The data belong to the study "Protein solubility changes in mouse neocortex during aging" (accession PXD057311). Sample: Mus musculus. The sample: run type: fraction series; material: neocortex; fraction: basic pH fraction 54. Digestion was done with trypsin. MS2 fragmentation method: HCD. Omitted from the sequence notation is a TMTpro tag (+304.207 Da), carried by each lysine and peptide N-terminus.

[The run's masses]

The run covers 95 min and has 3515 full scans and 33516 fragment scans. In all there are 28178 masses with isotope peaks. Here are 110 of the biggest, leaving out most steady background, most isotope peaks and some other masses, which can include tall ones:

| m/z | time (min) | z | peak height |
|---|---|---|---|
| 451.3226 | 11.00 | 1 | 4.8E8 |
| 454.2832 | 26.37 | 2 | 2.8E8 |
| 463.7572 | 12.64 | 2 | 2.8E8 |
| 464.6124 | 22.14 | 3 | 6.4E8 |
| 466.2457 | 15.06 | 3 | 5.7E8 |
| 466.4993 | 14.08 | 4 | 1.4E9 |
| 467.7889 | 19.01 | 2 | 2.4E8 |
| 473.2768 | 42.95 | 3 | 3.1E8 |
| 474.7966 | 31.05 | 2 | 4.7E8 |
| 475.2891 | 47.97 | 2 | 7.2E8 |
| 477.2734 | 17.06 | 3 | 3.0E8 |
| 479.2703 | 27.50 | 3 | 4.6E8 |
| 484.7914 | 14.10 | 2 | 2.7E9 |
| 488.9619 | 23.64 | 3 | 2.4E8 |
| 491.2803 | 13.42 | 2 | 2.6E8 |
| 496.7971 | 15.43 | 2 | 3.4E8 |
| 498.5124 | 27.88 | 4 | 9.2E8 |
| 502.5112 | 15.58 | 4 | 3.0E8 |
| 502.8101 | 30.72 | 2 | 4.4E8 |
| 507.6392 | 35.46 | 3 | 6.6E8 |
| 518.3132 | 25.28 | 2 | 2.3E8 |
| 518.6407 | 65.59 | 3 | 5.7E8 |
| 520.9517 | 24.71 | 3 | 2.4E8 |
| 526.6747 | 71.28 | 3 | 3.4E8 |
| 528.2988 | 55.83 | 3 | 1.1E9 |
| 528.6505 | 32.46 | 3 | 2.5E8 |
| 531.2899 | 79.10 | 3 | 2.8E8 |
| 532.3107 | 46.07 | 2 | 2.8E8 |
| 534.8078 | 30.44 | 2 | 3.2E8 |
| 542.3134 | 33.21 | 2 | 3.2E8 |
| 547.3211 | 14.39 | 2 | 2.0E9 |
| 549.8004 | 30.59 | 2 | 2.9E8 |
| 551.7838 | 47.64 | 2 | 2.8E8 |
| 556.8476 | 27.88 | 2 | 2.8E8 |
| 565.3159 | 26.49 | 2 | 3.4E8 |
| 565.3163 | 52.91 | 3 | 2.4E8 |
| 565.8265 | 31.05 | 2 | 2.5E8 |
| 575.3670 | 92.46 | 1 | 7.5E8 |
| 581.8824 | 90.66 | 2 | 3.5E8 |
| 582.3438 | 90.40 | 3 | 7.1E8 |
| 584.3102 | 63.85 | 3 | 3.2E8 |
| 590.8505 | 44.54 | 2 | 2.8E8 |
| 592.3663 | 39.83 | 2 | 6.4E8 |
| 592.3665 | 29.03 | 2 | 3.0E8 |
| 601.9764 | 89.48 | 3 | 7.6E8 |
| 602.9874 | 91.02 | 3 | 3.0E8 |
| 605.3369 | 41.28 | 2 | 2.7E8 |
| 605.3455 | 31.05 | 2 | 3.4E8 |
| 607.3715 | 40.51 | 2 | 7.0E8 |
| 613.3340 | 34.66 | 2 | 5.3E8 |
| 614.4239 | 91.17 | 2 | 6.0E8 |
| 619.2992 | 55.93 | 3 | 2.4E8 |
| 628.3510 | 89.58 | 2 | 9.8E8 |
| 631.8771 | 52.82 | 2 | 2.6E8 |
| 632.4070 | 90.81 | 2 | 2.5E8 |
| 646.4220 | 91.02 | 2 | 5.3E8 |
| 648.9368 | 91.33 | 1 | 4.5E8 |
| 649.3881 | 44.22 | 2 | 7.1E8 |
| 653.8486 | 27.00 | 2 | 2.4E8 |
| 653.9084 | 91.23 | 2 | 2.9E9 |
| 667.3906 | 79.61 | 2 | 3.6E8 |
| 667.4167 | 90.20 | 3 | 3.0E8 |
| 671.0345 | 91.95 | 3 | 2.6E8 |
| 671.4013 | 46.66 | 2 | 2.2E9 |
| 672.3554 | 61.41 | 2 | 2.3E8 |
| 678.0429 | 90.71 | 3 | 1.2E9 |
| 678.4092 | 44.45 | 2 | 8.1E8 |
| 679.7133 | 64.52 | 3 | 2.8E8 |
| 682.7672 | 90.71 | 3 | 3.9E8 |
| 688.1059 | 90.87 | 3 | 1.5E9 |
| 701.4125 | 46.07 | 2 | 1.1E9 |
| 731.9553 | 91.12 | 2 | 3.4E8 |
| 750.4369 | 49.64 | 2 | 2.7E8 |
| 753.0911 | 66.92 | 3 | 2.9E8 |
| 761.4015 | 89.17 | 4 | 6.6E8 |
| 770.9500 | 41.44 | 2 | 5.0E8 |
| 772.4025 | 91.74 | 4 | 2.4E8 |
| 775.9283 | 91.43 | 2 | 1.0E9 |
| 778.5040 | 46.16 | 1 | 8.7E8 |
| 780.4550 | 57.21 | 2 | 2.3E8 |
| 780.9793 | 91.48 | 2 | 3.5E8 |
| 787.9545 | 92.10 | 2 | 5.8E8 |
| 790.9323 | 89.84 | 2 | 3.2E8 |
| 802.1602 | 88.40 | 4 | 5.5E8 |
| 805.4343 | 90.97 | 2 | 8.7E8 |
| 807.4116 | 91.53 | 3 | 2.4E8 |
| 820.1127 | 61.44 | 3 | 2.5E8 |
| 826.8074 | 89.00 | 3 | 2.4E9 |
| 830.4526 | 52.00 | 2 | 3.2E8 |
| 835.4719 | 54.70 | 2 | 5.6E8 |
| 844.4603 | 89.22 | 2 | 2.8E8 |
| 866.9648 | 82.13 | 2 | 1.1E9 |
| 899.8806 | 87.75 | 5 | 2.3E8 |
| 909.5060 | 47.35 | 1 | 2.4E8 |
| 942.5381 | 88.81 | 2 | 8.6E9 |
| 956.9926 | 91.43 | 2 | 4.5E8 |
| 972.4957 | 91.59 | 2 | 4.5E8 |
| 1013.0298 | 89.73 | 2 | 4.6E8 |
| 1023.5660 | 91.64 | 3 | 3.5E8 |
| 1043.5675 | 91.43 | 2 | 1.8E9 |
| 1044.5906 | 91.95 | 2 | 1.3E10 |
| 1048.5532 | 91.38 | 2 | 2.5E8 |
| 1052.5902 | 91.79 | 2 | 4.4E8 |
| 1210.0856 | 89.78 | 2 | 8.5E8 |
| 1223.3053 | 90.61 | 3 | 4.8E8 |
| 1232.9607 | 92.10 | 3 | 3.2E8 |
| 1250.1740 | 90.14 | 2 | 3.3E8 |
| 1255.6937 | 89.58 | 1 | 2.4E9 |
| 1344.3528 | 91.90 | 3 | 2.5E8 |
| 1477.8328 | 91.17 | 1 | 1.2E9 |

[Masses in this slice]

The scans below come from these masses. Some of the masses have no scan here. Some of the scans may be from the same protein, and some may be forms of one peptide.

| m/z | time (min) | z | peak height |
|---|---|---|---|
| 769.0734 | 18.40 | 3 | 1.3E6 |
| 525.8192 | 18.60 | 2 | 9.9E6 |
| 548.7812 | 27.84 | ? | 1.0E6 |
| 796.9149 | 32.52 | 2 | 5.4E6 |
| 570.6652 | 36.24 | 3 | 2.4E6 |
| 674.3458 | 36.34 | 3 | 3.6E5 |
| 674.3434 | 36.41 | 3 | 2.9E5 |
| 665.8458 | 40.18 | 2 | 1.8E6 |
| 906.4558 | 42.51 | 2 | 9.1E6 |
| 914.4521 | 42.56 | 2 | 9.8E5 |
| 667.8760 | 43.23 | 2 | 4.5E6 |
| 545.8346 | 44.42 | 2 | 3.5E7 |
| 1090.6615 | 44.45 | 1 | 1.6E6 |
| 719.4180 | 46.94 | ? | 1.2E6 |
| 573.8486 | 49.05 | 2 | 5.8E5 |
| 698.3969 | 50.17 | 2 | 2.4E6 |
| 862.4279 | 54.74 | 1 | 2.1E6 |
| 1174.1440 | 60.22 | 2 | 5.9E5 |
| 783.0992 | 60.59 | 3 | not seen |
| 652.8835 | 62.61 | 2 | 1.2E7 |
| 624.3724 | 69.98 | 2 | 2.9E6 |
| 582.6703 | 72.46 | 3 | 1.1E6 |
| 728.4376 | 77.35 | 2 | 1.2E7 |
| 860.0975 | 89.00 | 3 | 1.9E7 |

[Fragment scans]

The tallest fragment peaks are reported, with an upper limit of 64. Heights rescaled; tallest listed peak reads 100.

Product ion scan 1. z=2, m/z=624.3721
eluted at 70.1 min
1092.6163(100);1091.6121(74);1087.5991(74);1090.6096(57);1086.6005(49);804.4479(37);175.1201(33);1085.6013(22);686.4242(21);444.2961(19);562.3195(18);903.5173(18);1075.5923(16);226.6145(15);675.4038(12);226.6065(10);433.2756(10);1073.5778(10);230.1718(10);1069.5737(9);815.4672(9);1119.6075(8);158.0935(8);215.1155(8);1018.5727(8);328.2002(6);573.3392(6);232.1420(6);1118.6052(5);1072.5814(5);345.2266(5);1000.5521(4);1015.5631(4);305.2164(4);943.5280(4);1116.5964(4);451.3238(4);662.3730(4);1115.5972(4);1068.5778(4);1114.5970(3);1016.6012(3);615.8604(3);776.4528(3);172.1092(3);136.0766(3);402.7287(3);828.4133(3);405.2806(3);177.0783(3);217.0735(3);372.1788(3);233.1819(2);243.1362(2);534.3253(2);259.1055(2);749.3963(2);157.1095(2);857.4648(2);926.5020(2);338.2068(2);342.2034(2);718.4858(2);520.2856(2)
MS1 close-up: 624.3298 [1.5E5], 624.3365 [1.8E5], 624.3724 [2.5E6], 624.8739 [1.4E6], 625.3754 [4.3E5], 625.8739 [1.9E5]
Proposed peptide: QELEVLGR
Confidence in the match: 0.99
From: BH3-interacting domain death agonist (Bid, P70444)
Interpreted peaks: y_1-H2O (157.1095) | y_1-NH3 (158.0935) | y_1 (175.1201) | y_2-NH3 (215.1155) | y_2 (232.1420) | cleaved tag (305.2164) | y_3-NH3 (328.2002) | int(LEV) (342.2034) | y_3 (345.2266) | int(ELE) (372.1788) | a_1 (405.2806) | b_1 (433.2756) | y_4 (444.2961) | a_2 (534.3253) | b_2 (562.3195) | y_5 (573.3392) | precursor-NH3++ (615.8604) | b_3 (675.4038) | y_6 (686.4242) | a_4 (776.4528) | b_4 (804.4479) | y_7 (815.4672) | b_5 (903.5173) | b_6 (1016.6012)

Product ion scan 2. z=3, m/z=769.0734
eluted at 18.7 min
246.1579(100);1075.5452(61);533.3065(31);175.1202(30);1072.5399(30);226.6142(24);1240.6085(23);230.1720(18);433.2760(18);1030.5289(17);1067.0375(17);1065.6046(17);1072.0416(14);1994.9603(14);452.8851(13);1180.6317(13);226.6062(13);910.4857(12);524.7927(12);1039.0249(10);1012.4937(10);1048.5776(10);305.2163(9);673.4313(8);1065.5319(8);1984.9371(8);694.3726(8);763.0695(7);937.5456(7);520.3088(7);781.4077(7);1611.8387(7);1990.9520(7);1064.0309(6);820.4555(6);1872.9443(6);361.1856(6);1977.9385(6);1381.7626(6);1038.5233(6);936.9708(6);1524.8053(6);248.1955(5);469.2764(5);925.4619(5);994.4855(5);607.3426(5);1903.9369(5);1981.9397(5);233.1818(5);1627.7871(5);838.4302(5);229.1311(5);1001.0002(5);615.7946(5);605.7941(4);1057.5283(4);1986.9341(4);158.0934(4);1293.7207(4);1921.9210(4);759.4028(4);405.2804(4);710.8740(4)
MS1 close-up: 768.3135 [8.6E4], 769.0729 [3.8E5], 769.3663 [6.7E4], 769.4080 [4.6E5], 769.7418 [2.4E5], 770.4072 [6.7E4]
Proposed peptide: QSSSSGSSIDQGSKDAR
Confidence in the match: 0.99
From: Spartin (Spart, Q8R1X6)
Interpreted peaks: y_1-NH3 (158.0934) | y_1 (175.1202) | y_2-NH3 (229.1311) | y_2 (246.1579) | cleaved tag (305.2163) | y_3 (361.1856) | a_1 (405.2804) | b_1 (433.2760) | y_6++ (469.2764) | b_2 (520.3088) | y_7-NH3++ (524.7927) | y_7++ (533.3065) | b_3 (607.3426) | b_4 (694.3726) | precursor-H2O+++ (763.0695) | b_5 (781.4077) | b_6 (838.4302) | b_7 (925.4619) | y_16++ (936.9708) | y_6 (937.5456) | b_8-H2O (994.4855) | b_8 (1012.4937) | b_15++ (1030.5289) | y_7-NH3 (1048.5776) | b_16-NH3++ (1057.5283) | y_7 (1065.6046) | y_8 (1180.6317) | b_10 (1240.6085) | y_9 (1293.7207) | y_12 (1524.8053) | y_13 (1611.8387) | y_16 (1872.9443)

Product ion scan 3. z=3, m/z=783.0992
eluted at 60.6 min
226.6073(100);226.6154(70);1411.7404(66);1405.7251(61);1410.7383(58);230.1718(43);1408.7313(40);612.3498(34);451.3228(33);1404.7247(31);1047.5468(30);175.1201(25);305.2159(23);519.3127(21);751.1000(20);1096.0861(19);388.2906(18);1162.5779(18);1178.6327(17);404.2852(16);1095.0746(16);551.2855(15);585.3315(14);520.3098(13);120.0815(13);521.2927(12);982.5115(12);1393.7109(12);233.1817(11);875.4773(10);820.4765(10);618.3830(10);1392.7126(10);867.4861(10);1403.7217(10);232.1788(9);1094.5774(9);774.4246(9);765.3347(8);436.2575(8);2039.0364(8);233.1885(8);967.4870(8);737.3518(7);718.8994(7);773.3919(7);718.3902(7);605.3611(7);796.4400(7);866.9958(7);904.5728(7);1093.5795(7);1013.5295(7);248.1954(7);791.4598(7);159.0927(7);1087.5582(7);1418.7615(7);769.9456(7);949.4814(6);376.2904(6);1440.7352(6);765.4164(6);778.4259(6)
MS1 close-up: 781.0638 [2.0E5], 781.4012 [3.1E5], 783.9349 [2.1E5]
Proposed peptide: MDGEKPVDASEEK
Confidence in the match: 0.90
From: Threonine--tRNA ligase 1, cytoplasmic (Tars1, Q9D0R2)
Interpreted peaks: cleaved tag (305.2159) | b_1 (436.2575) | y_1 (451.3228) | b_2 (551.2855) | b_5++ (585.3315) | b_4 (737.3518) | y_4-H2O (778.4259) | y_4 (796.4400) | y_5 (867.4861) | y_6 (982.5115) | y_8 (1178.6327)

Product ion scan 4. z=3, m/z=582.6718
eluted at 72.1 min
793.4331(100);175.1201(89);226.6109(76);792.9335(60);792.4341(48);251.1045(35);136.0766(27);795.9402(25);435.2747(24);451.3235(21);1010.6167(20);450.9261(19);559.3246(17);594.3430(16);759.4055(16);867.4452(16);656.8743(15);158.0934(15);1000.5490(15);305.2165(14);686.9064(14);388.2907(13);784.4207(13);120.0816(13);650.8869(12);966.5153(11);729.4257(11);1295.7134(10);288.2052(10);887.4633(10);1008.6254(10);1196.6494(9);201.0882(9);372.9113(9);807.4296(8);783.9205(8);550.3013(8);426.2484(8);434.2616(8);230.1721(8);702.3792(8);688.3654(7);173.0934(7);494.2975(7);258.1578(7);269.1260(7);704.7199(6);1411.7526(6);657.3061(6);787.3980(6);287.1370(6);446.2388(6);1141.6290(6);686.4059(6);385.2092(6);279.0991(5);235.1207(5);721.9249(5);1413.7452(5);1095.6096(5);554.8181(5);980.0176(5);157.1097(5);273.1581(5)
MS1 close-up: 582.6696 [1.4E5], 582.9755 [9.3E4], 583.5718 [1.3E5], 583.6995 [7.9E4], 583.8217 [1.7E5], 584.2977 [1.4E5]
Proposed peptide: EVGRLQAELAAER
Confidence in the match: 0.99
From: Leucine zipper putative tumor suppressor 3 (Lzts3, A2AHG0)
Interpreted peaks: y_1-H2O (157.1097) | y_1-NH3 (158.0934) | y_1 (175.1201) | y_2-NH3 (287.1370) | cleaved tag (305.2165) | int(AELA) (385.2092) | b_1 (434.2616) | y_4 (446.2388) | b_6++ (494.2975) | y_5 (559.3246) | b_8++ (594.3430) | b_9++ (650.8869) | y_12++ (656.8743) | b_10++ (686.4059) | y_6 (688.3654) | b_11++ (721.9249) | b_4-NH3 (729.4257) | y_7 (759.4055) | y_8 (887.4633) | y_9 (1000.5490) | y_11-NH3 (1196.6494) | y_12-NH3 (1295.7134)

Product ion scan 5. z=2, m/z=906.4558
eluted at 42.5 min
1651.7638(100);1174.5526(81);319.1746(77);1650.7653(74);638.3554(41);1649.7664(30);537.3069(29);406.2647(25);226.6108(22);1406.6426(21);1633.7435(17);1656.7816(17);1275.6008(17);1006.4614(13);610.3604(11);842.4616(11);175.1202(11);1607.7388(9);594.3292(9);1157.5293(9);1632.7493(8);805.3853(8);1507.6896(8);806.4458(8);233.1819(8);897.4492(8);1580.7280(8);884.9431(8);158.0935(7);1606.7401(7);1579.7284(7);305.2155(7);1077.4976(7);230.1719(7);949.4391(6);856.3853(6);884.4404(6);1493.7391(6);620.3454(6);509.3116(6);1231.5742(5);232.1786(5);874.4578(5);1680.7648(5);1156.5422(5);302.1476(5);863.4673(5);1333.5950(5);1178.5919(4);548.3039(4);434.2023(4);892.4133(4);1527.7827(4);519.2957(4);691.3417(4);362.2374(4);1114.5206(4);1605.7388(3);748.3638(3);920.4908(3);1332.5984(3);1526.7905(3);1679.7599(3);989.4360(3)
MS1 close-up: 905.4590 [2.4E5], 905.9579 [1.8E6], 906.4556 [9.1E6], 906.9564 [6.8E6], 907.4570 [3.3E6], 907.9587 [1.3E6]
Proposed peptide: TMTPAGGSGGGLSDSGR
Confidence in the match: 0.99
From: Leucine zipper putative tumor suppressor 3 (Lzts3, A2AHG0)
Interpreted peaks: y_1-NH3 (158.0935) | y_1 (175.1202) | y_3-NH3 (302.1476) | cleaved tag (305.2155) | y_3 (319.1746) | b_1 (406.2647) | y_4 (434.2023) | a_2 (509.3116) | b_2-H2O (519.2957) | b_2 (537.3069) | a_3 (610.3604) | b_3-H2O (620.3454) | b_3 (638.3554) | y_7 (691.3417) | y_8 (748.3638) | y_9 (805.3853) | b_5 (806.4458) | b_6 (863.4673) | y_10 (892.4133) | precursor-H2O++ (897.4492) | b_7 (920.4908) | y_11 (949.4391) | y_12-NH3 (989.4360) | y_12 (1006.4614) | y_13 (1077.4976) | y_14-H2O (1156.5422) | y_14-NH3 (1157.5293) | y_14 (1174.5526) | b_11 (1178.5919) | y_15 (1275.6008) | y_16 (1406.6426) | b_14 (1493.7391)

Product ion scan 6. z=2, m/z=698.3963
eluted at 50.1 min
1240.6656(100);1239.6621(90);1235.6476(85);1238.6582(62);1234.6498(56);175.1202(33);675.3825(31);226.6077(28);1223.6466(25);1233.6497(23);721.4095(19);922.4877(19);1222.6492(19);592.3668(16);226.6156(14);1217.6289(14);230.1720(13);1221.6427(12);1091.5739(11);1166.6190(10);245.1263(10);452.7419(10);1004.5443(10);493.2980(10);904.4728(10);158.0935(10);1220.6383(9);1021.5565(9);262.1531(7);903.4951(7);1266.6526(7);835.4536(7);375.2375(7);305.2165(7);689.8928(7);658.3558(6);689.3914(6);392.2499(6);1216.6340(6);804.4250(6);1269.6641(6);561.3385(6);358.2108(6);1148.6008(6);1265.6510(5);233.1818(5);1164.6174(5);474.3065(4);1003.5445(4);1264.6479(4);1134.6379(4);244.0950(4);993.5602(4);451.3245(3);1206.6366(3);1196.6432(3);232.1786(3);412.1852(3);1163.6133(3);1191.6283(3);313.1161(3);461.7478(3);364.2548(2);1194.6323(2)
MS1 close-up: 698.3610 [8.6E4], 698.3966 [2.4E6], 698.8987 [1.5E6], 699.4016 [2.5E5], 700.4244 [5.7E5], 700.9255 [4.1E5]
Proposed peptide: STVENSVLSR
Confidence in the match: 0.99
From: Tudor domain-containing protein 3 (Tdrd3, Q91W18)
Interpreted peaks: y_1-NH3 (158.0935) | y_1 (175.1202) | y_2-NH3 (245.1263) | y_2 (262.1531) | cleaved tag (305.2165) | y_3-NH3 (358.2108) | a_1 (364.2548) | y_3 (375.2375) | b_1 (392.2499) | y_4 (474.3065) | b_2 (493.2980) | y_5 (561.3385) | b_3 (592.3668) | y_6-NH3 (658.3558) | y_6 (675.3825) | precursor-H2O++ (689.3914) | precursor-H2O++ isotope (689.8928) | b_4 (721.4095) | y_7 (804.4250) | b_5 (835.4536) | y_8 (903.4951) | b_6-H2O (904.4728) | b_6 (922.4877) | a_7 (993.5602) | b_7-H2O (1003.5445) | y_9 (1004.5443) | b_7 (1021.5565) | b_8 (1134.6379)

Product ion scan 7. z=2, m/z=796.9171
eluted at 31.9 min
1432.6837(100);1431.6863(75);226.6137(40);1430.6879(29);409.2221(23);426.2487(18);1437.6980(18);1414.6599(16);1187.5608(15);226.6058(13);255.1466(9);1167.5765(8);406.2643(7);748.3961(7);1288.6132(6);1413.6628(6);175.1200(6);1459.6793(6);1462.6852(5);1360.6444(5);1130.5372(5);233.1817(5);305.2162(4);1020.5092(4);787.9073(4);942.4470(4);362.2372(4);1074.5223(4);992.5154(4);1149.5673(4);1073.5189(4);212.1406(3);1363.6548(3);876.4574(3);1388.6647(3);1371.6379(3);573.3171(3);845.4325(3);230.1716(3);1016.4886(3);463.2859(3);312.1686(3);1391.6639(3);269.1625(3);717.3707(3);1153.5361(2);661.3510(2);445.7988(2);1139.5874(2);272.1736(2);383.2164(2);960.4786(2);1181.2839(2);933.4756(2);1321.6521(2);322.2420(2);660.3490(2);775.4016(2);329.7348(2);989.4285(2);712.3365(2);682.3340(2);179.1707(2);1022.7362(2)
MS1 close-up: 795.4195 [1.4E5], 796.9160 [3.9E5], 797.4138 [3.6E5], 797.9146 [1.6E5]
Proposed peptide: TGGGGNQGSFPGPR
Confidence in the match: 0.99
From: Leucine zipper putative tumor suppressor 3 (Lzts3, A2AHG0)
Interpreted peaks: y_1 (175.1200) | y_2-NH3 (255.1466) | y_2 (272.1736) | cleaved tag (305.2162) | y_3-NH3 (312.1686) | b_1 (406.2643) | y_4-NH3 (409.2221) | y_4 (426.2487) | b_2 (463.2859) | y_5 (573.3171) | y_6 (660.3490) | y_7 (717.3707) | b_6 (748.3961) | precursor-H2O++ (787.9073) | y_8 (845.4325) | b_7 (876.4574) | b_8 (933.4756) | y_9-NH3 (942.4470) | a_9 (992.5154) | y_10 (1016.4886) | b_9 (1020.5092) | y_11 (1073.5189) | y_11 isotope (1074.5223) | y_12 (1130.5372) | a_10 (1139.5874) | b_10-H2O (1149.5673) | b_10 (1167.5765) | y_13 (1187.5608) | b_12 (1321.6521)

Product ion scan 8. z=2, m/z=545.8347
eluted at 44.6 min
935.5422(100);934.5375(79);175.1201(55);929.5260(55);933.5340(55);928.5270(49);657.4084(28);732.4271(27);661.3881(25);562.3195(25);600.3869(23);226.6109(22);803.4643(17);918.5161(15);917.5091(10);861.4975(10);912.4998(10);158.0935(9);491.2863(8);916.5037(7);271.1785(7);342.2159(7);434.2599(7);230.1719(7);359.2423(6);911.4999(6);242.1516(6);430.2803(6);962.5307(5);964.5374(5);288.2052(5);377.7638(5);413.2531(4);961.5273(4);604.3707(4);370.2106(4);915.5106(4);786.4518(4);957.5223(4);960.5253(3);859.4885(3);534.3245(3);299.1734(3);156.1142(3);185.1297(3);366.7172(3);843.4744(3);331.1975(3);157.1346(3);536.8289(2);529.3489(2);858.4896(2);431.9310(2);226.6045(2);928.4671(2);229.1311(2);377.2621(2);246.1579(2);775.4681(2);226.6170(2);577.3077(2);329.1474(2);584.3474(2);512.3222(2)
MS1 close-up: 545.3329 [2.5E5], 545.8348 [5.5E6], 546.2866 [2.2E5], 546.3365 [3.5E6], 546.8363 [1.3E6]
Proposed peptide: EGAVAALR
Confidence in the match: 0.99
From: Serine/threonine-protein kinase mTOR (Mtor, Q9JLN9)
Interpreted peaks: y_1-NH3 (158.0935) | y_1 (175.1201) | int(AVA) (242.1516) | y_2-NH3 (271.1785) | y_2 (288.2052) | int(GAVA) (299.1734) | y_3-NH3 (342.2159) | y_3 (359.2423) | y_4-NH3 (413.2531) | y_4 (430.2803) | b_1 (434.2599) | b_2 (491.2863) | y_5-NH3 (512.3222) | y_5 (529.3489) | a_3 (534.3245) | precursor-H2O++ (536.8289) | b_3 (562.3195) | y_6 (600.3869) | y_7 (657.4084) | b_4 (661.3881) | b_5 (732.4271) | a_6 (775.4681) | b_6 (803.4643)

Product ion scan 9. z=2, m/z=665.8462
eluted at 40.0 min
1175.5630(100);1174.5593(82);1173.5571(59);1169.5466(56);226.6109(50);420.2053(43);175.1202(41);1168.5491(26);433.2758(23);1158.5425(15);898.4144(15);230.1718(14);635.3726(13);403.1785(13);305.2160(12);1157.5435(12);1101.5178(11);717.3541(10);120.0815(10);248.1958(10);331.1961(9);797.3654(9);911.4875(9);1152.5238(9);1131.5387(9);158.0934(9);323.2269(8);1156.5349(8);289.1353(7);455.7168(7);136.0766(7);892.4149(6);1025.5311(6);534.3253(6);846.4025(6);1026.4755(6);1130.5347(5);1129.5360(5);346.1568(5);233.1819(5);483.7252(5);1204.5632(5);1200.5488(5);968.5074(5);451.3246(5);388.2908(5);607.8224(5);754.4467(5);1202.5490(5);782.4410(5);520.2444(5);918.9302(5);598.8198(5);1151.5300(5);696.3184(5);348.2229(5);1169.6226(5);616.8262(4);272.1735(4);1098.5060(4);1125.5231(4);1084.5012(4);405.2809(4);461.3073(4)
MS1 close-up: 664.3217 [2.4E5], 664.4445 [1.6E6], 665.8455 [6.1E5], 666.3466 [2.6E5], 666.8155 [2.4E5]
Proposed peptide: QTTFEGGMR
Confidence in the match: 0.99
From: N-acetylgalactosamine-6-sulfatase (Galns, Q571E4)
Interpreted peaks: imm. F (120.0815) | y_1-NH3 (158.0934) | y_1 (175.1202) | y_2-NH3 (289.1353) | cleaved tag (305.2160) | y_3-NH3 (346.1568) | y_4-NH3 (403.1785) | a_1 (405.2809) | y_4 (420.2053) | b_1 (433.2758) | b_2 (534.3253) | b_3 (635.3726) | y_6 (696.3184) | a_4 (754.4467) | b_4 (782.4410) | y_7 (797.3654) | y_8 (898.4144) | b_5 (911.4875) | b_6 (968.5074) | b_7 (1025.5311)

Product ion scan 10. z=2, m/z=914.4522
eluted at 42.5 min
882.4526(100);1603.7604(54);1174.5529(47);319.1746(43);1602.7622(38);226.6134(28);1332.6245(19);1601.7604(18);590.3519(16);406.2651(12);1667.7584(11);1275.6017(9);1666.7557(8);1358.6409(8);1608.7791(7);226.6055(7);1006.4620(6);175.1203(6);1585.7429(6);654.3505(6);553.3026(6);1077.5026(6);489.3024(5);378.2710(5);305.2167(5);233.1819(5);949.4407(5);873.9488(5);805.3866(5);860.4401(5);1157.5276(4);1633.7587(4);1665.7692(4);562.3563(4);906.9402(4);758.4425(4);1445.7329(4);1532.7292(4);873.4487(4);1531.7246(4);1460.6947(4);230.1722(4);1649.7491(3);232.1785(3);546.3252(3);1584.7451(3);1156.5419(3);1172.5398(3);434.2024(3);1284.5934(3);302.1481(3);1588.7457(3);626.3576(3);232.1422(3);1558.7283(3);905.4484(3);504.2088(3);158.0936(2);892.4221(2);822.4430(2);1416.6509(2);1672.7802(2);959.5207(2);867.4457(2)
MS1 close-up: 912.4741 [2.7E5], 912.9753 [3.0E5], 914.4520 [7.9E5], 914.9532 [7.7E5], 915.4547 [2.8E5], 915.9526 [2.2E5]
Relative to scan 5, the neutral mass is about 15.99 Da heavier. The peaks in common include that scan's y_4, y_9, y_10, y_11, y_12, y_13, y_14 and y_15. Moved by the same mass: scan 5's b_2 to 553.3026, b_3 to 654.3505, b_5 to 822.4430.
Proposed peptide: TM(ox)TPAGGSGGGLSDSGR
Confidence in the match: 0.99
From: Leucine zipper putative tumor suppressor 3 (Lzts3, A2AHG0)
Interpreted peaks: y_1-NH3 (158.0936) | y_1 (175.1203) | y_2 (232.1422) | y_3-NH3 (302.1481) | cleaved tag (305.2167) | y_3 (319.1746) | a_1 (378.2710) | b_1 (406.2651) | y_4 (434.2024) | b_2-CH4SO (489.3024) | y_5-NH3 (504.2088) | b_2 (553.3026) | b_3-CH4SO (590.3519) | a_3 (626.3576) | b_3 (654.3505) | b_5-CH4SO (758.4425) | y_9 (805.3866) | b_5 (822.4430) | precursor-CH4SO++ (882.4526) | y_10 (892.4221) | precursor-H2O++ (905.4484) | y_11 (949.4407) | b_8-CH4SO (959.5207) | y_12 (1006.4620) | y_13 (1077.5026) | y_14-H2O (1156.5419) | y_14-NH3 (1157.5276) | y_14 (1174.5529) | y_15 (1275.6017) | y_16-CH4SO (1358.6409) | b_14-CH4SO (1445.7329)

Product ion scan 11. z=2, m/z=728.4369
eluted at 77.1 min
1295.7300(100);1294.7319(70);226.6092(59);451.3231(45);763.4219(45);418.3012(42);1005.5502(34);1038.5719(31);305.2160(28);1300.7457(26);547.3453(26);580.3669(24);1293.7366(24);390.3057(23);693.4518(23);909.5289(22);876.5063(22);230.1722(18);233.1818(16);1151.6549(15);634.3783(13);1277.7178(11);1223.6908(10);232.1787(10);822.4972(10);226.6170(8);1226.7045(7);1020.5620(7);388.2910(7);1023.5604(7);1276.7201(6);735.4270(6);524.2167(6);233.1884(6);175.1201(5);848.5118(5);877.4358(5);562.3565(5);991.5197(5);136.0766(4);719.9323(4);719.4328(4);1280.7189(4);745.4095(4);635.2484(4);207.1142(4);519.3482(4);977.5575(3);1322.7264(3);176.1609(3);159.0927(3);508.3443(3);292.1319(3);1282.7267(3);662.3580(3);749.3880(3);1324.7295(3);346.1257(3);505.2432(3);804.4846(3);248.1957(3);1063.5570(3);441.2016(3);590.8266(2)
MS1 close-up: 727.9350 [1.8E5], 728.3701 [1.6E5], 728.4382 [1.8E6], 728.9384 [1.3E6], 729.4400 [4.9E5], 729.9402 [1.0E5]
Proposed peptide: IESELEK
Confidence in the match: 0.80
Competing matches: LESEIEK (0.10); LESELEK (0.10)
Mass alone cannot separate the I and L versions.
From: IQ motif and SEC7 domain-containing protein 1 (Iqsec1, Q8R0S2) (or a close relative)
Interpreted peaks (best match): cleaved tag (305.2160) | int(ESE) (346.1257) | a_1 (390.3057) | b_1 (418.3012) | y_1 (451.3231) | a_2 (519.3482) | b_2 (547.3453) | y_2-H2O (562.3565) | y_2 (580.3669) | b_3 (634.3783) | y_3 (693.4518) | precursor-H2O++ (719.4328) | precursor-H2O++ isotope (719.9323) | a_4 (735.4270) | b_4-H2O (745.4095) | b_4 (763.4219) | y_4-H2O (804.4846) | y_4 (822.4972) | a_5 (848.5118) | b_5 (876.5063) | y_5 (909.5289) | a_6 (977.5575) | b_6 (1005.5502) | y_6-H2O (1020.5620) | y_6 (1038.5719)

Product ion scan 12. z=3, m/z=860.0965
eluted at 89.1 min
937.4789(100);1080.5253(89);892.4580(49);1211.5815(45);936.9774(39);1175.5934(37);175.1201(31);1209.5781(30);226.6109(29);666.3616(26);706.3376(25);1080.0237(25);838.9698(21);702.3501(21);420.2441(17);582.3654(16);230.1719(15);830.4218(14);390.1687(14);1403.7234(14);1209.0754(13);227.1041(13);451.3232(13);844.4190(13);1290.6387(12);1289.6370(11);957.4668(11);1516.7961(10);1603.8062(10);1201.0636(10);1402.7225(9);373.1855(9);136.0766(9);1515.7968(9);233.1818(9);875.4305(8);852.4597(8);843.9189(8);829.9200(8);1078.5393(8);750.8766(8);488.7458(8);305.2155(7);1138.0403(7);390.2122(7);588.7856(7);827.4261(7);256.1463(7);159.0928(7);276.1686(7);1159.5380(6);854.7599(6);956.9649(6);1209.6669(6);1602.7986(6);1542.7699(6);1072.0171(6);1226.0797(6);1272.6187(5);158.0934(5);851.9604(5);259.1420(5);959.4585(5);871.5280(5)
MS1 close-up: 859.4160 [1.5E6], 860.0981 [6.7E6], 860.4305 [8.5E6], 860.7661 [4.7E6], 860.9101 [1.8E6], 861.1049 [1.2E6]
Proposed peptide: DGGGDGGRAELNPWPEYINTR
Confidence in the match: 0.99
From: Threonine--tRNA ligase 1, cytoplasmic (Tars1, Q9D0R2)
Interpreted peaks: imm. Y (136.0766) | y_1-NH3 (158.0934) | imm. W (159.0928) | y_1 (175.1201) | int(PE) (227.1041) | y_2-NH3 (259.1420) | y_2 (276.1686) | cleaved tag (305.2155) | y_3-NH3 (373.1855) | int(PEY) (390.1687) | y_3 (390.2122) | b_1 (420.2441) | b_8++ (488.7458) | b_10++ (588.7856) | y_5 (666.3616) | b_12++ (702.3501) | b_5 (706.3376) | b_13++ (750.8766) | b_14++ (843.9189) | b_14++ isotope (844.4190) | y_7-NH3 (875.4305) | y_7 (892.4580) | y_16++ (936.9774) | b_16++ (956.9649) | b_16++ isotope (957.4668) | b_8-NH3 (959.4585) | y_8 (1078.5393) | y_20++ (1080.0237) | b_10-NH3 (1159.5380) | y_9 (1175.5934) | b_11-NH3 (1272.6187) | precursor++ (1289.6370) | y_11 (1402.7225) | y_11 isotope (1403.7234) | y_13 (1602.7986) | y_13 isotope (1603.8062)

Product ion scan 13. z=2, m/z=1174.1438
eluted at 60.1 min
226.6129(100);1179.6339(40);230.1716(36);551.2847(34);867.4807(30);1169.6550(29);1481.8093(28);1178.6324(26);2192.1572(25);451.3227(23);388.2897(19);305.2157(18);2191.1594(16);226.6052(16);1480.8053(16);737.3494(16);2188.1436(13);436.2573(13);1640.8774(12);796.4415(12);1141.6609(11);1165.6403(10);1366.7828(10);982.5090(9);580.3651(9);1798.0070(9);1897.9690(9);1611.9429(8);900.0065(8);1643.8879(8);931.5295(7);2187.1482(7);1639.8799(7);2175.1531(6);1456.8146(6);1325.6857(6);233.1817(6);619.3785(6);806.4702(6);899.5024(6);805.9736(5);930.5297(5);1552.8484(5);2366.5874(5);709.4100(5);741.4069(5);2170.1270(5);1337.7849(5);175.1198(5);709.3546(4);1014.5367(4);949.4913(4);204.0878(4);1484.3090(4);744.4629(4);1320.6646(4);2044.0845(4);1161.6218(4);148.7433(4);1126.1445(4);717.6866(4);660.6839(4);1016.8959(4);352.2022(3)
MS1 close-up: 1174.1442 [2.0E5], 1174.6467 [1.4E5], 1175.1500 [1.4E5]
Same neutral mass as scan 3, at another charge and at about the same time. Recurring here: scan 3's b_1, b_2, b_4, y_1, y_4, y_5, y_6 and y_8.
Proposed peptide: MDGEKPVDASEEK
Confidence in the match: 0.99
From: Threonine--tRNA ligase 1, cytoplasmic (Tars1, Q9D0R2)
Interpreted peaks: cleaved tag (305.2157) | b_1 (436.2573) | y_1 (451.3227) | b_2 (551.2847) | y_2 (580.3651) | int(GEK) (619.3785) | a_4 (709.3546) | y_3 (709.4100) | b_4 (737.3494) | int(KPVD) (744.4629) | y_4 (796.4415) | y_9++ (805.9736) | y_9++ isotope (806.4702) | y_5 (867.4807) | y_6 (982.5090) | a_5 (1141.6609) | b_5 (1169.6550) | y_8 (1178.6324) | b_8 (1480.8053) | b_8 isotope (1481.8093)

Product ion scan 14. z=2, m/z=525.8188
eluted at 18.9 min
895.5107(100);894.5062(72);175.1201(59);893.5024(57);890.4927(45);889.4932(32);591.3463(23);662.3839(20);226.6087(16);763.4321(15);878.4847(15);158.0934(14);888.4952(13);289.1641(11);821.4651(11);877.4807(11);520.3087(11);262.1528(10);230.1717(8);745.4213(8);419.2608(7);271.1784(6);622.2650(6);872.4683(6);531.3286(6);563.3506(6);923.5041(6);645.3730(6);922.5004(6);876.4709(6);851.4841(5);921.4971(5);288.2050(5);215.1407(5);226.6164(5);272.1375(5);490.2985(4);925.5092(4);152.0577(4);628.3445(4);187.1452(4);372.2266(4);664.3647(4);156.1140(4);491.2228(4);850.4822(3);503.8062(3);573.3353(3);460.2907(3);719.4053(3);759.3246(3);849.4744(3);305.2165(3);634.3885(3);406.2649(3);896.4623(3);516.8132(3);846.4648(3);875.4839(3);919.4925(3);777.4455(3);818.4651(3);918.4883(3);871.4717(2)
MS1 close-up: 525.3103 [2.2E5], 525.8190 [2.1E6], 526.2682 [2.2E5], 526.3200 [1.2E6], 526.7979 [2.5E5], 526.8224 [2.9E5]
Proposed peptide: TNAATLR
Confidence in the match: 0.99
From: Zinc finger ZZ-type and EF-hand domain-containing protein 1 (Zzef1, Q5SSH7)
Interpreted peaks: y_1-NH3 (158.0934) | y_1 (175.1201) | y_2-NH3 (271.1784) | y_2 (288.2050) | cleaved tag (305.2165) | y_3-NH3 (372.2266) | b_1 (406.2649) | y_4 (460.2907) | precursor-H2O++ (516.8132) | b_2 (520.3087) | y_5 (531.3286) | a_3 (563.3506) | b_3-H2O (573.3353) | b_3 (591.3463) | y_6-NH3 (628.3445) | a_4 (634.3885) | y_6 (645.3730) | b_4 (662.3839) | b_5-H2O (745.4213) | b_5 (763.4321)

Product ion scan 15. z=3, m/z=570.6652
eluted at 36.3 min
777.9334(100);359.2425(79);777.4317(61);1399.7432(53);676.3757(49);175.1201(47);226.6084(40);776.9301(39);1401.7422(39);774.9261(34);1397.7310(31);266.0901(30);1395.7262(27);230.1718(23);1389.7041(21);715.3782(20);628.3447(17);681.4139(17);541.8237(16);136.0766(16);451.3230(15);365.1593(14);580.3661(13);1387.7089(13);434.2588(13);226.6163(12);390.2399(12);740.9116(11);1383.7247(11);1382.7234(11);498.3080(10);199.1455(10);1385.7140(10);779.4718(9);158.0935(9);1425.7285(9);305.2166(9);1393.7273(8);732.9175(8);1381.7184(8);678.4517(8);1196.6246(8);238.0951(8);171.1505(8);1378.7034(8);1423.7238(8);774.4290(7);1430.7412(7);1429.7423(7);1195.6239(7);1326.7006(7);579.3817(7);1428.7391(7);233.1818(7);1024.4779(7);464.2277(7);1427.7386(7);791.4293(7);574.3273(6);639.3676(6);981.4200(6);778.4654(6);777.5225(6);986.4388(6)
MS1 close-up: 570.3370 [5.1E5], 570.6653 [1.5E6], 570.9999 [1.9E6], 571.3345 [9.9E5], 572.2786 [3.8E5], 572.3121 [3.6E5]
Proposed peptide: EKESPGDLAR
Confidence in the match: 0.99
From: Zinc finger ZZ-type and EF-hand domain-containing protein 1 (Zzef1, Q5SSH7)
Interpreted peaks: y_1-NH3 (158.0935) | y_1 (175.1201) | cleaved tag (305.2166) | y_3 (359.2425) | b_1 (434.2588) | b_3++ (498.3080) | b_4++ (541.8237) | y_6 (628.3447) | b_7++ (676.3757) | y_7 (715.3782) | b_8++ (732.9175)

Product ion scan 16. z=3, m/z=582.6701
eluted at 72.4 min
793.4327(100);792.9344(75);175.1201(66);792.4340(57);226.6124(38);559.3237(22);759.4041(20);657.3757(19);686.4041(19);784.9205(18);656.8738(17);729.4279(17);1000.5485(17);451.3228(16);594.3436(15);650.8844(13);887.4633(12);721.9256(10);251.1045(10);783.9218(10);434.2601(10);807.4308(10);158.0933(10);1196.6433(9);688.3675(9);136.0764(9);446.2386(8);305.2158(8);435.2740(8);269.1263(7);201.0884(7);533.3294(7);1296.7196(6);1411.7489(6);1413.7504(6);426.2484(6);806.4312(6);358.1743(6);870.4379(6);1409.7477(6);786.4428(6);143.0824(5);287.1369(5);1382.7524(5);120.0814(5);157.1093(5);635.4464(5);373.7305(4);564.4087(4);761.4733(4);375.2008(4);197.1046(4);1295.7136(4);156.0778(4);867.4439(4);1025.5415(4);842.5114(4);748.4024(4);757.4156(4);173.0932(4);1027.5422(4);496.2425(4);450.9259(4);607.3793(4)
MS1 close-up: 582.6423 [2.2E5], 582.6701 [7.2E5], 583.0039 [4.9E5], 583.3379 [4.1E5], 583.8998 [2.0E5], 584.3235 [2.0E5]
The same precursor as scan 4 and at about the same time. The peaks in common include that scan's y_1, y_4, y_5, y_6, y_7, y_8, y_9 and y_12++.
Proposed peptide: EVGRLQAELAAER
Confidence in the match: 0.99
From: Leucine zipper putative tumor suppressor 3 (Lzts3, A2AHG0)
Interpreted peaks: y_1-H2O (157.1093) | y_1-NH3 (158.0933) | y_1 (175.1201) | y_2-NH3 (287.1369) | cleaved tag (305.2158) | y_3-NH3 (358.1743) | b_4++ (373.7305) | y_3 (375.2008) | b_1 (434.2601) | y_4 (446.2386) | b_2 (533.3294) | y_5 (559.3237) | b_8++ (594.3436) | b_9++ (650.8844) | y_12++ (656.8738) | y_12++ isotope (657.3757) | b_10++ (686.4041) | y_6 (688.3675) | b_11++ (721.9256) | b_4-NH3 (729.4279) | y_7 (759.4041) | b_12++ (786.4428) | b_5-NH3 (842.5114) | y_8-NH3 (870.4379) | y_8 (887.4633) | y_9 (1000.5485) | y_11-NH3 (1196.6433) | y_12-NH3 (1295.7136) | y_12-NH3 isotope (1296.7196)

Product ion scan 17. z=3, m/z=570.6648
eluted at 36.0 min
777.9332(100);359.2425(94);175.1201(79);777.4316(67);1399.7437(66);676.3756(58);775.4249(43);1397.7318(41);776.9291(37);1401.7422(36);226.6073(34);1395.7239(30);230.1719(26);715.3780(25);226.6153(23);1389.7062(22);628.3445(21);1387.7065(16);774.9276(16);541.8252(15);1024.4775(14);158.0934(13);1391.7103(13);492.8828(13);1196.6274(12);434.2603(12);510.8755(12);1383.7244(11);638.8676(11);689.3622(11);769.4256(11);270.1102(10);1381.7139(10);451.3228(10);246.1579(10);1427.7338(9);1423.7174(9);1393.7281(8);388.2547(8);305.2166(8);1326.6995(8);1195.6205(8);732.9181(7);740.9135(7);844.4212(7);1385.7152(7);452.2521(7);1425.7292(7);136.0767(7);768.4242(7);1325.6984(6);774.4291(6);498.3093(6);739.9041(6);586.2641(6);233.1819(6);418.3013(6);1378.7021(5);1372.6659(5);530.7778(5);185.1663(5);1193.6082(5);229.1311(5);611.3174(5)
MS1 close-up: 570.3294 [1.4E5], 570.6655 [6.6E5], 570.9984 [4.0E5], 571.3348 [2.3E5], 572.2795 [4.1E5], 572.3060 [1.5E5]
Same precursor as scan 15 and at about the same time. Recurring here: scan 15's b_3++, b_4++, b_7++, b_8++, y_1, y_3, y_6 and y_7.
Proposed peptide: EKESPGDLAR
Confidence in the match: 0.99
From: Zinc finger ZZ-type and EF-hand domain-containing protein 1 (Zzef1, Q5SSH7)
Interpreted peaks: y_1-NH3 (158.0934) | y_1 (175.1201) | y_2-NH3 (229.1311) | y_2 (246.1579) | int(PGD) (270.1102) | cleaved tag (305.2166) | y_3 (359.2425) | b_1 (434.2603) | b_3++ (498.3093) | b_4++ (541.8252) | y_6-NH3 (611.3174) | y_6 (628.3445) | y_9++ (638.8676) | b_7++ (676.3756) | y_7 (715.3780) | b_8++ (732.9181) | y_8 (844.4212)

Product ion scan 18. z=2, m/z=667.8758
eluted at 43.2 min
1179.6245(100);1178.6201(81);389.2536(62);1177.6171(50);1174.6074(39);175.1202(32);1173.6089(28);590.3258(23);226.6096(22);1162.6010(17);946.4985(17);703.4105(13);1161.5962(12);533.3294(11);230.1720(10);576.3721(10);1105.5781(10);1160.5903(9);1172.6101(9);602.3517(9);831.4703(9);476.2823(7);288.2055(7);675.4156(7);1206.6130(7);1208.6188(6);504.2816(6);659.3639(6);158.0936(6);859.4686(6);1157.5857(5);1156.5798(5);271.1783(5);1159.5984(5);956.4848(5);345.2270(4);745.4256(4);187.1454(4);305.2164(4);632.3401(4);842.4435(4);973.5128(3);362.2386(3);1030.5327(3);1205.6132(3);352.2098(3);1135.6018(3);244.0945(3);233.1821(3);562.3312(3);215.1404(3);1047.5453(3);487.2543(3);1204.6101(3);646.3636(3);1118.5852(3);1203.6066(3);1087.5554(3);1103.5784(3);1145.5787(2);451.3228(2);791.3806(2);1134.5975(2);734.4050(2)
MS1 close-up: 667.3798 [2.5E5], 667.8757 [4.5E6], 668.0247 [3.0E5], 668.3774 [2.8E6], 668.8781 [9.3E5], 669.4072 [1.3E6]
Proposed peptide: GNNLQDTLR
Confidence in the match: 0.99
From: Serine/threonine-protein kinase mTOR (Mtor, Q9JLN9)
Interpreted peaks: y_1-NH3 (158.0936) | y_1 (175.1202) | y_2-NH3 (271.1783) | y_2 (288.2055) | cleaved tag (305.2164) | b_1 (362.2386) | y_3 (389.2536) | b_2 (476.2823) | y_4 (504.2816) | a_3 (562.3312) | b_3 (590.3258) | y_5 (632.3401) | precursor-NH3++ (659.3639) | a_4 (675.4156) | b_4 (703.4105) | y_6 (745.4256) | b_5 (831.4703) | y_7-NH3 (842.4435) | y_7 (859.4686) | b_6 (946.4985) | y_8-NH3 (956.4848) | y_8 (973.5128) | b_7 (1047.5453)

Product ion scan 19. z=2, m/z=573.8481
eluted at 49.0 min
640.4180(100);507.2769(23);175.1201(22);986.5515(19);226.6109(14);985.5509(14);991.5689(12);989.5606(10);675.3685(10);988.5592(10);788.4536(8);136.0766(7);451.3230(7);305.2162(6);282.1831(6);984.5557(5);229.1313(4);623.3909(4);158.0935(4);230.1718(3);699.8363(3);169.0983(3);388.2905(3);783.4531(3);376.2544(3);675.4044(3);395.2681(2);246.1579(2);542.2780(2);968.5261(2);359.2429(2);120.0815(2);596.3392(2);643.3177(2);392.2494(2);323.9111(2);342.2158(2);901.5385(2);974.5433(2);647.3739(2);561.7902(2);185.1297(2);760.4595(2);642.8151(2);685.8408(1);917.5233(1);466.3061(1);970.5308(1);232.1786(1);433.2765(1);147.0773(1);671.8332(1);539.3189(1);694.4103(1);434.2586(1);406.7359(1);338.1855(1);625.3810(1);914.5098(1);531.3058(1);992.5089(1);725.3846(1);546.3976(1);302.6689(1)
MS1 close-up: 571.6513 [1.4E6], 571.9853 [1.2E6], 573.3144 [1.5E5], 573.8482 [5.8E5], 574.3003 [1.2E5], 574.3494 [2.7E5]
Proposed peptide: SDPALLAR
Confidence in the match: 0.85
From: Intraflagellar transport protein 140 homolog (Ift140, E9PY46)
Interpreted peaks: y_1-NH3 (158.0935) | int(PA) (169.0983) | y_1 (175.1201) | int(AL) (185.1297) | y_2-NH3 (229.1313) | y_2 (246.1579) | int(PAL) (282.1831) | cleaved tag (305.2162) | y_3-NH3 (342.2158) | y_3 (359.2429) | b_1 (392.2494) | int(PALL) (395.2681) | int(PALLA) (466.3061) | b_2 (507.2769) | y_6-NH3 (623.3909) | y_6 (640.4180) | a_4 (647.3739) | b_4 (675.3685) | a_5 (760.4595) | b_5 (788.4536) | b_6 (901.5385)

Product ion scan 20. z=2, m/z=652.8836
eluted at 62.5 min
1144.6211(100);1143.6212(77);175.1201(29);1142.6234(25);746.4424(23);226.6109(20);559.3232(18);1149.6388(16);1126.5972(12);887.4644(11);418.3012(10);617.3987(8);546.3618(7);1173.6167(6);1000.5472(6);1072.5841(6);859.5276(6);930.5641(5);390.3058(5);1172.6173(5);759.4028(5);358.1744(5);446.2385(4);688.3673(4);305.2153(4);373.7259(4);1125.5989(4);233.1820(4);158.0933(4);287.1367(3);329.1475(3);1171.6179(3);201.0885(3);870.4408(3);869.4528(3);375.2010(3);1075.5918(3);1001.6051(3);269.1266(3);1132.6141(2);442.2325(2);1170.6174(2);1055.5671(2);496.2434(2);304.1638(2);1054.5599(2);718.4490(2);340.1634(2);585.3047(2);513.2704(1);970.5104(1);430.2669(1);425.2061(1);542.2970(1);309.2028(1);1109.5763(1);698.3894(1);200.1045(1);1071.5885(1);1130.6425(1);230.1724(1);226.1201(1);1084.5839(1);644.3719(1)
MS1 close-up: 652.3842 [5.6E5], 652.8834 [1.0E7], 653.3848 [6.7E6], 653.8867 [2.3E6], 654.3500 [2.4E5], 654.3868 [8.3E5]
Relative to scan 16, the neutral mass is about 441.24 Da lighter. The peaks in common include that scan's y_1, y_3, y_4, y_5, y_6, y_7 and y_8.
Proposed peptide: LQAELAAER
Confidence in the match: 0.99
From: Leucine zipper putative tumor suppressor 3 (Lzts3, A2AHG0)
Interpreted peaks: y_1-NH3 (158.0933) | y_1 (175.1201) | y_2-NH3 (287.1367) | y_2 (304.1638) | cleaved tag (305.2153) | int(QAE) (329.1475) | y_3-NH3 (358.1744) | y_3 (375.2010) | a_1 (390.3058) | b_1 (418.3012) | int(QAEL) (442.2325) | y_4 (446.2385) | y_5-NH3 (542.2970) | b_2 (546.3618) | y_5 (559.3232) | b_3 (617.3987) | precursor-NH3++ (644.3719) | y_6 (688.3673) | a_4 (718.4490) | b_4 (746.4424) | y_7 (759.4028) | b_5 (859.5276) | y_8-H2O (869.4528) | y_8-NH3 (870.4408) | y_8 (887.4644) | b_6 (930.5641) | b_7 (1001.6051) | b_8 (1130.6425)

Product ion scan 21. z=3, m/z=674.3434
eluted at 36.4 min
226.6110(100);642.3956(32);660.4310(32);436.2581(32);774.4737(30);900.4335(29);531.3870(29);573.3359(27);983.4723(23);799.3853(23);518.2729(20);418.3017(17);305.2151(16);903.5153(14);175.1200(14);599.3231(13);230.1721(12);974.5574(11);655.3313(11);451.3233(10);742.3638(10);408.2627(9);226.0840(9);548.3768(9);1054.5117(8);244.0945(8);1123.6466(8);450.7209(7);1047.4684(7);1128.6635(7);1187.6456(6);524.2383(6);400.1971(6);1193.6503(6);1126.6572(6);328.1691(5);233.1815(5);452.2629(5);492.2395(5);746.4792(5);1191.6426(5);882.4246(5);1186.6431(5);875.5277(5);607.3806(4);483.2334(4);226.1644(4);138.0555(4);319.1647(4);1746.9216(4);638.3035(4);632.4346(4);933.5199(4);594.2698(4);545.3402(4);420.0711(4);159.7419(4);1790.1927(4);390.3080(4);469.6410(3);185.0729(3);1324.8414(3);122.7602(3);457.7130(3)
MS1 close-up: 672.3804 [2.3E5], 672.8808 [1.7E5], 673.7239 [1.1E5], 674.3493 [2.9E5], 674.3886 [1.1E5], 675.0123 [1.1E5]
Proposed peptide: LLENEAM(ox)TGSHTQNR
Confidence in the match: 0.99
From: Leishmanolysin-like peptidase (Lmln, Q8BMN4)
Interpreted peaks: y_1 (175.1200) | int(EN-H2O) (226.0840) | int(EN) (244.0945) | cleaved tag (305.2151) | y_5-H2O++ (319.1647) | y_5++ (328.1691) | a_1 (390.3080) | y_7++ (400.1971) | b_1 (418.3017) | y_8++ (450.7209) | y_9-CH4SO++ (492.2395) | y_4 (518.2729) | y_9++ (524.2383) | b_2 (531.3870) | a_3 (632.4346) | y_5-NH3 (638.3035) | y_5 (655.3313) | b_3 (660.4310) | y_6 (742.3638) | a_4 (746.4792) | b_4 (774.4737) | y_7 (799.3853) | y_8-H2O (882.4246) | y_8 (900.4335) | b_5 (903.5153) | b_6 (974.5574) | y_9-CH4SO (983.4723) | y_9 (1047.4684) | y_10-CH4SO (1054.5117)

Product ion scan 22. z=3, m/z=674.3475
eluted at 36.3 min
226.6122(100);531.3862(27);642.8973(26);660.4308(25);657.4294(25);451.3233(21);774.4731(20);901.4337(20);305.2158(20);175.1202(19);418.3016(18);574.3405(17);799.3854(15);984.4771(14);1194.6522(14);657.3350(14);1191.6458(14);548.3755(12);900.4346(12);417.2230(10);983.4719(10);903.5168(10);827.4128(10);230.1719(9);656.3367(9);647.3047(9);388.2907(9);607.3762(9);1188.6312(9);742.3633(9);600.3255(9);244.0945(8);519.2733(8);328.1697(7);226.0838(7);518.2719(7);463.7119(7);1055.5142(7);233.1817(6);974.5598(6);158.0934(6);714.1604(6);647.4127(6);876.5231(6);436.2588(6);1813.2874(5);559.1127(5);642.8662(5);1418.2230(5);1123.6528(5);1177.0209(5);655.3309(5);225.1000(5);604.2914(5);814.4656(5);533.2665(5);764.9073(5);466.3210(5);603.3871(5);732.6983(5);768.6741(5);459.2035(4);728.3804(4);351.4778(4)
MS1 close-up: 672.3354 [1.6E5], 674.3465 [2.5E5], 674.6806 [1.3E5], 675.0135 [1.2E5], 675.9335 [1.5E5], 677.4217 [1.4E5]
The same precursor as scan 21 and at about the same time. The peaks in common include scan 21's b_6, y_1, y_4, y_5, y_5++, y_6, y_7 and y_8.
Proposed peptide: LLENEAM(ox)TGSHTQNR
Confidence in the match: 0.99
From: Leishmanolysin-like peptidase (Lmln, Q8BMN4)
Interpreted peaks: y_1-NH3 (158.0934) | y_1 (175.1202) | cleaved tag (305.2158) | y_5++ (328.1697) | y_3 (417.2230) | b_1 (418.3016) | y_4 (518.2719) | b_2 (531.3862) | y_5 (655.3309) | b_3 (660.4308) | y_6 (742.3633) | b_4 (774.4731) | y_7 (799.3854) | y_8 (900.4346) | b_5 (903.5168) | b_6 (974.5598) | y_9-CH4SO (983.4719)

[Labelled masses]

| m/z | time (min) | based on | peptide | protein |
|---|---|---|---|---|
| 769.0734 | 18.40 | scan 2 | QSSSSGSSIDQGSKDAR | Spart |
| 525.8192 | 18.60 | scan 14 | TNAATLR | Zzef1 |
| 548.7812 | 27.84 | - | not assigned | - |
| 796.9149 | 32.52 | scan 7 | TGGGGNQGSFPGPR | Lzts3 |
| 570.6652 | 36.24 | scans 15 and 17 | EKESPGDLAR | Zzef1 |
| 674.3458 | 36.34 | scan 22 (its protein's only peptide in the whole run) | LLENEAM(ox)TGSHTQNR | Lmln (rests on one peptide) |
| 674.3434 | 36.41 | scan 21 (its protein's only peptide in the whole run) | LLENEAM(ox)TGSHTQNR | Lmln (rests on one peptide) |
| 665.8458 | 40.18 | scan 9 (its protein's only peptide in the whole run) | QTTFEGGMR | Galns (rests on one peptide) |
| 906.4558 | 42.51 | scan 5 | TMTPAGGSGGGLSDSGR | Lzts3 |
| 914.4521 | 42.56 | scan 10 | TM(ox)TPAGGSGGGLSDSGR | Lzts3 |
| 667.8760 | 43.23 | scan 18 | GNNLQDTLR | Mtor |
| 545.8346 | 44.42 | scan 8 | EGAVAALR | Mtor |
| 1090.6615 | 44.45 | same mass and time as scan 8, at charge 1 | EGAVAALR | Mtor |
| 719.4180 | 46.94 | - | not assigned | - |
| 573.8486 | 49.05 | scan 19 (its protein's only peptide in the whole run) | SDPALLAR | Ift140 (rests on one peptide) |
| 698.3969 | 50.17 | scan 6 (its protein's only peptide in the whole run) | STVENSVLSR | Tdrd3 (rests on one peptide) |
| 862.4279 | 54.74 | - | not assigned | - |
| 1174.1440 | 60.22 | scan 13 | MDGEKPVDASEEK | Tars1 |
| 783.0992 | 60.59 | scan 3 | MDGEKPVDASEEK | Tars1 |
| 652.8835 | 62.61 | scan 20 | LQAELAAER | Lzts3 |
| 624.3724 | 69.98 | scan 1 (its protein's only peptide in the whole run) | QELEVLGR | Bid (rests on one peptide) |
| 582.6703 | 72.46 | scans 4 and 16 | EVGRLQAELAAER | Lzts3 |
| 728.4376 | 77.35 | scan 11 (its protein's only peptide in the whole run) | IESELEK (I or L uncertain) | Iqsec1 (or a close relative) (rests on one peptide) |
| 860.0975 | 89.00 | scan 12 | DGGGDGGRAELNPWPEYINTR | Tars1 |

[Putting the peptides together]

- Scans 3, 12 and 13: 2 peptides of Threonine--tRNA ligase 1, cytoplasmic (Tars1, Q9D0R2). These scans cover residues 13-25 and 36-56 of its 722 residues.
- Scans 4, 5, 7, 10, 16 and 20: 4 peptides of Leucine zipper putative tumor suppressor 3 (Lzts3, A2AHG0). These scans cover residues 89-102, 235-251 and 603-615 of its 700 residues.
- Scans 8 and 18: 2 peptides of Serine/threonine-protein kinase mTOR (Mtor, Q9JLN9). These scans cover residues 207-214 and 1897-1905 of its 2549 residues.
- Scans 14, 15 and 17: 2 peptides of Zinc finger ZZ-type and EF-hand domain-containing protein 1 (Zzef1, Q5SSH7). These scans cover residues 230-239 and 1928-1934 of its 2924 residues.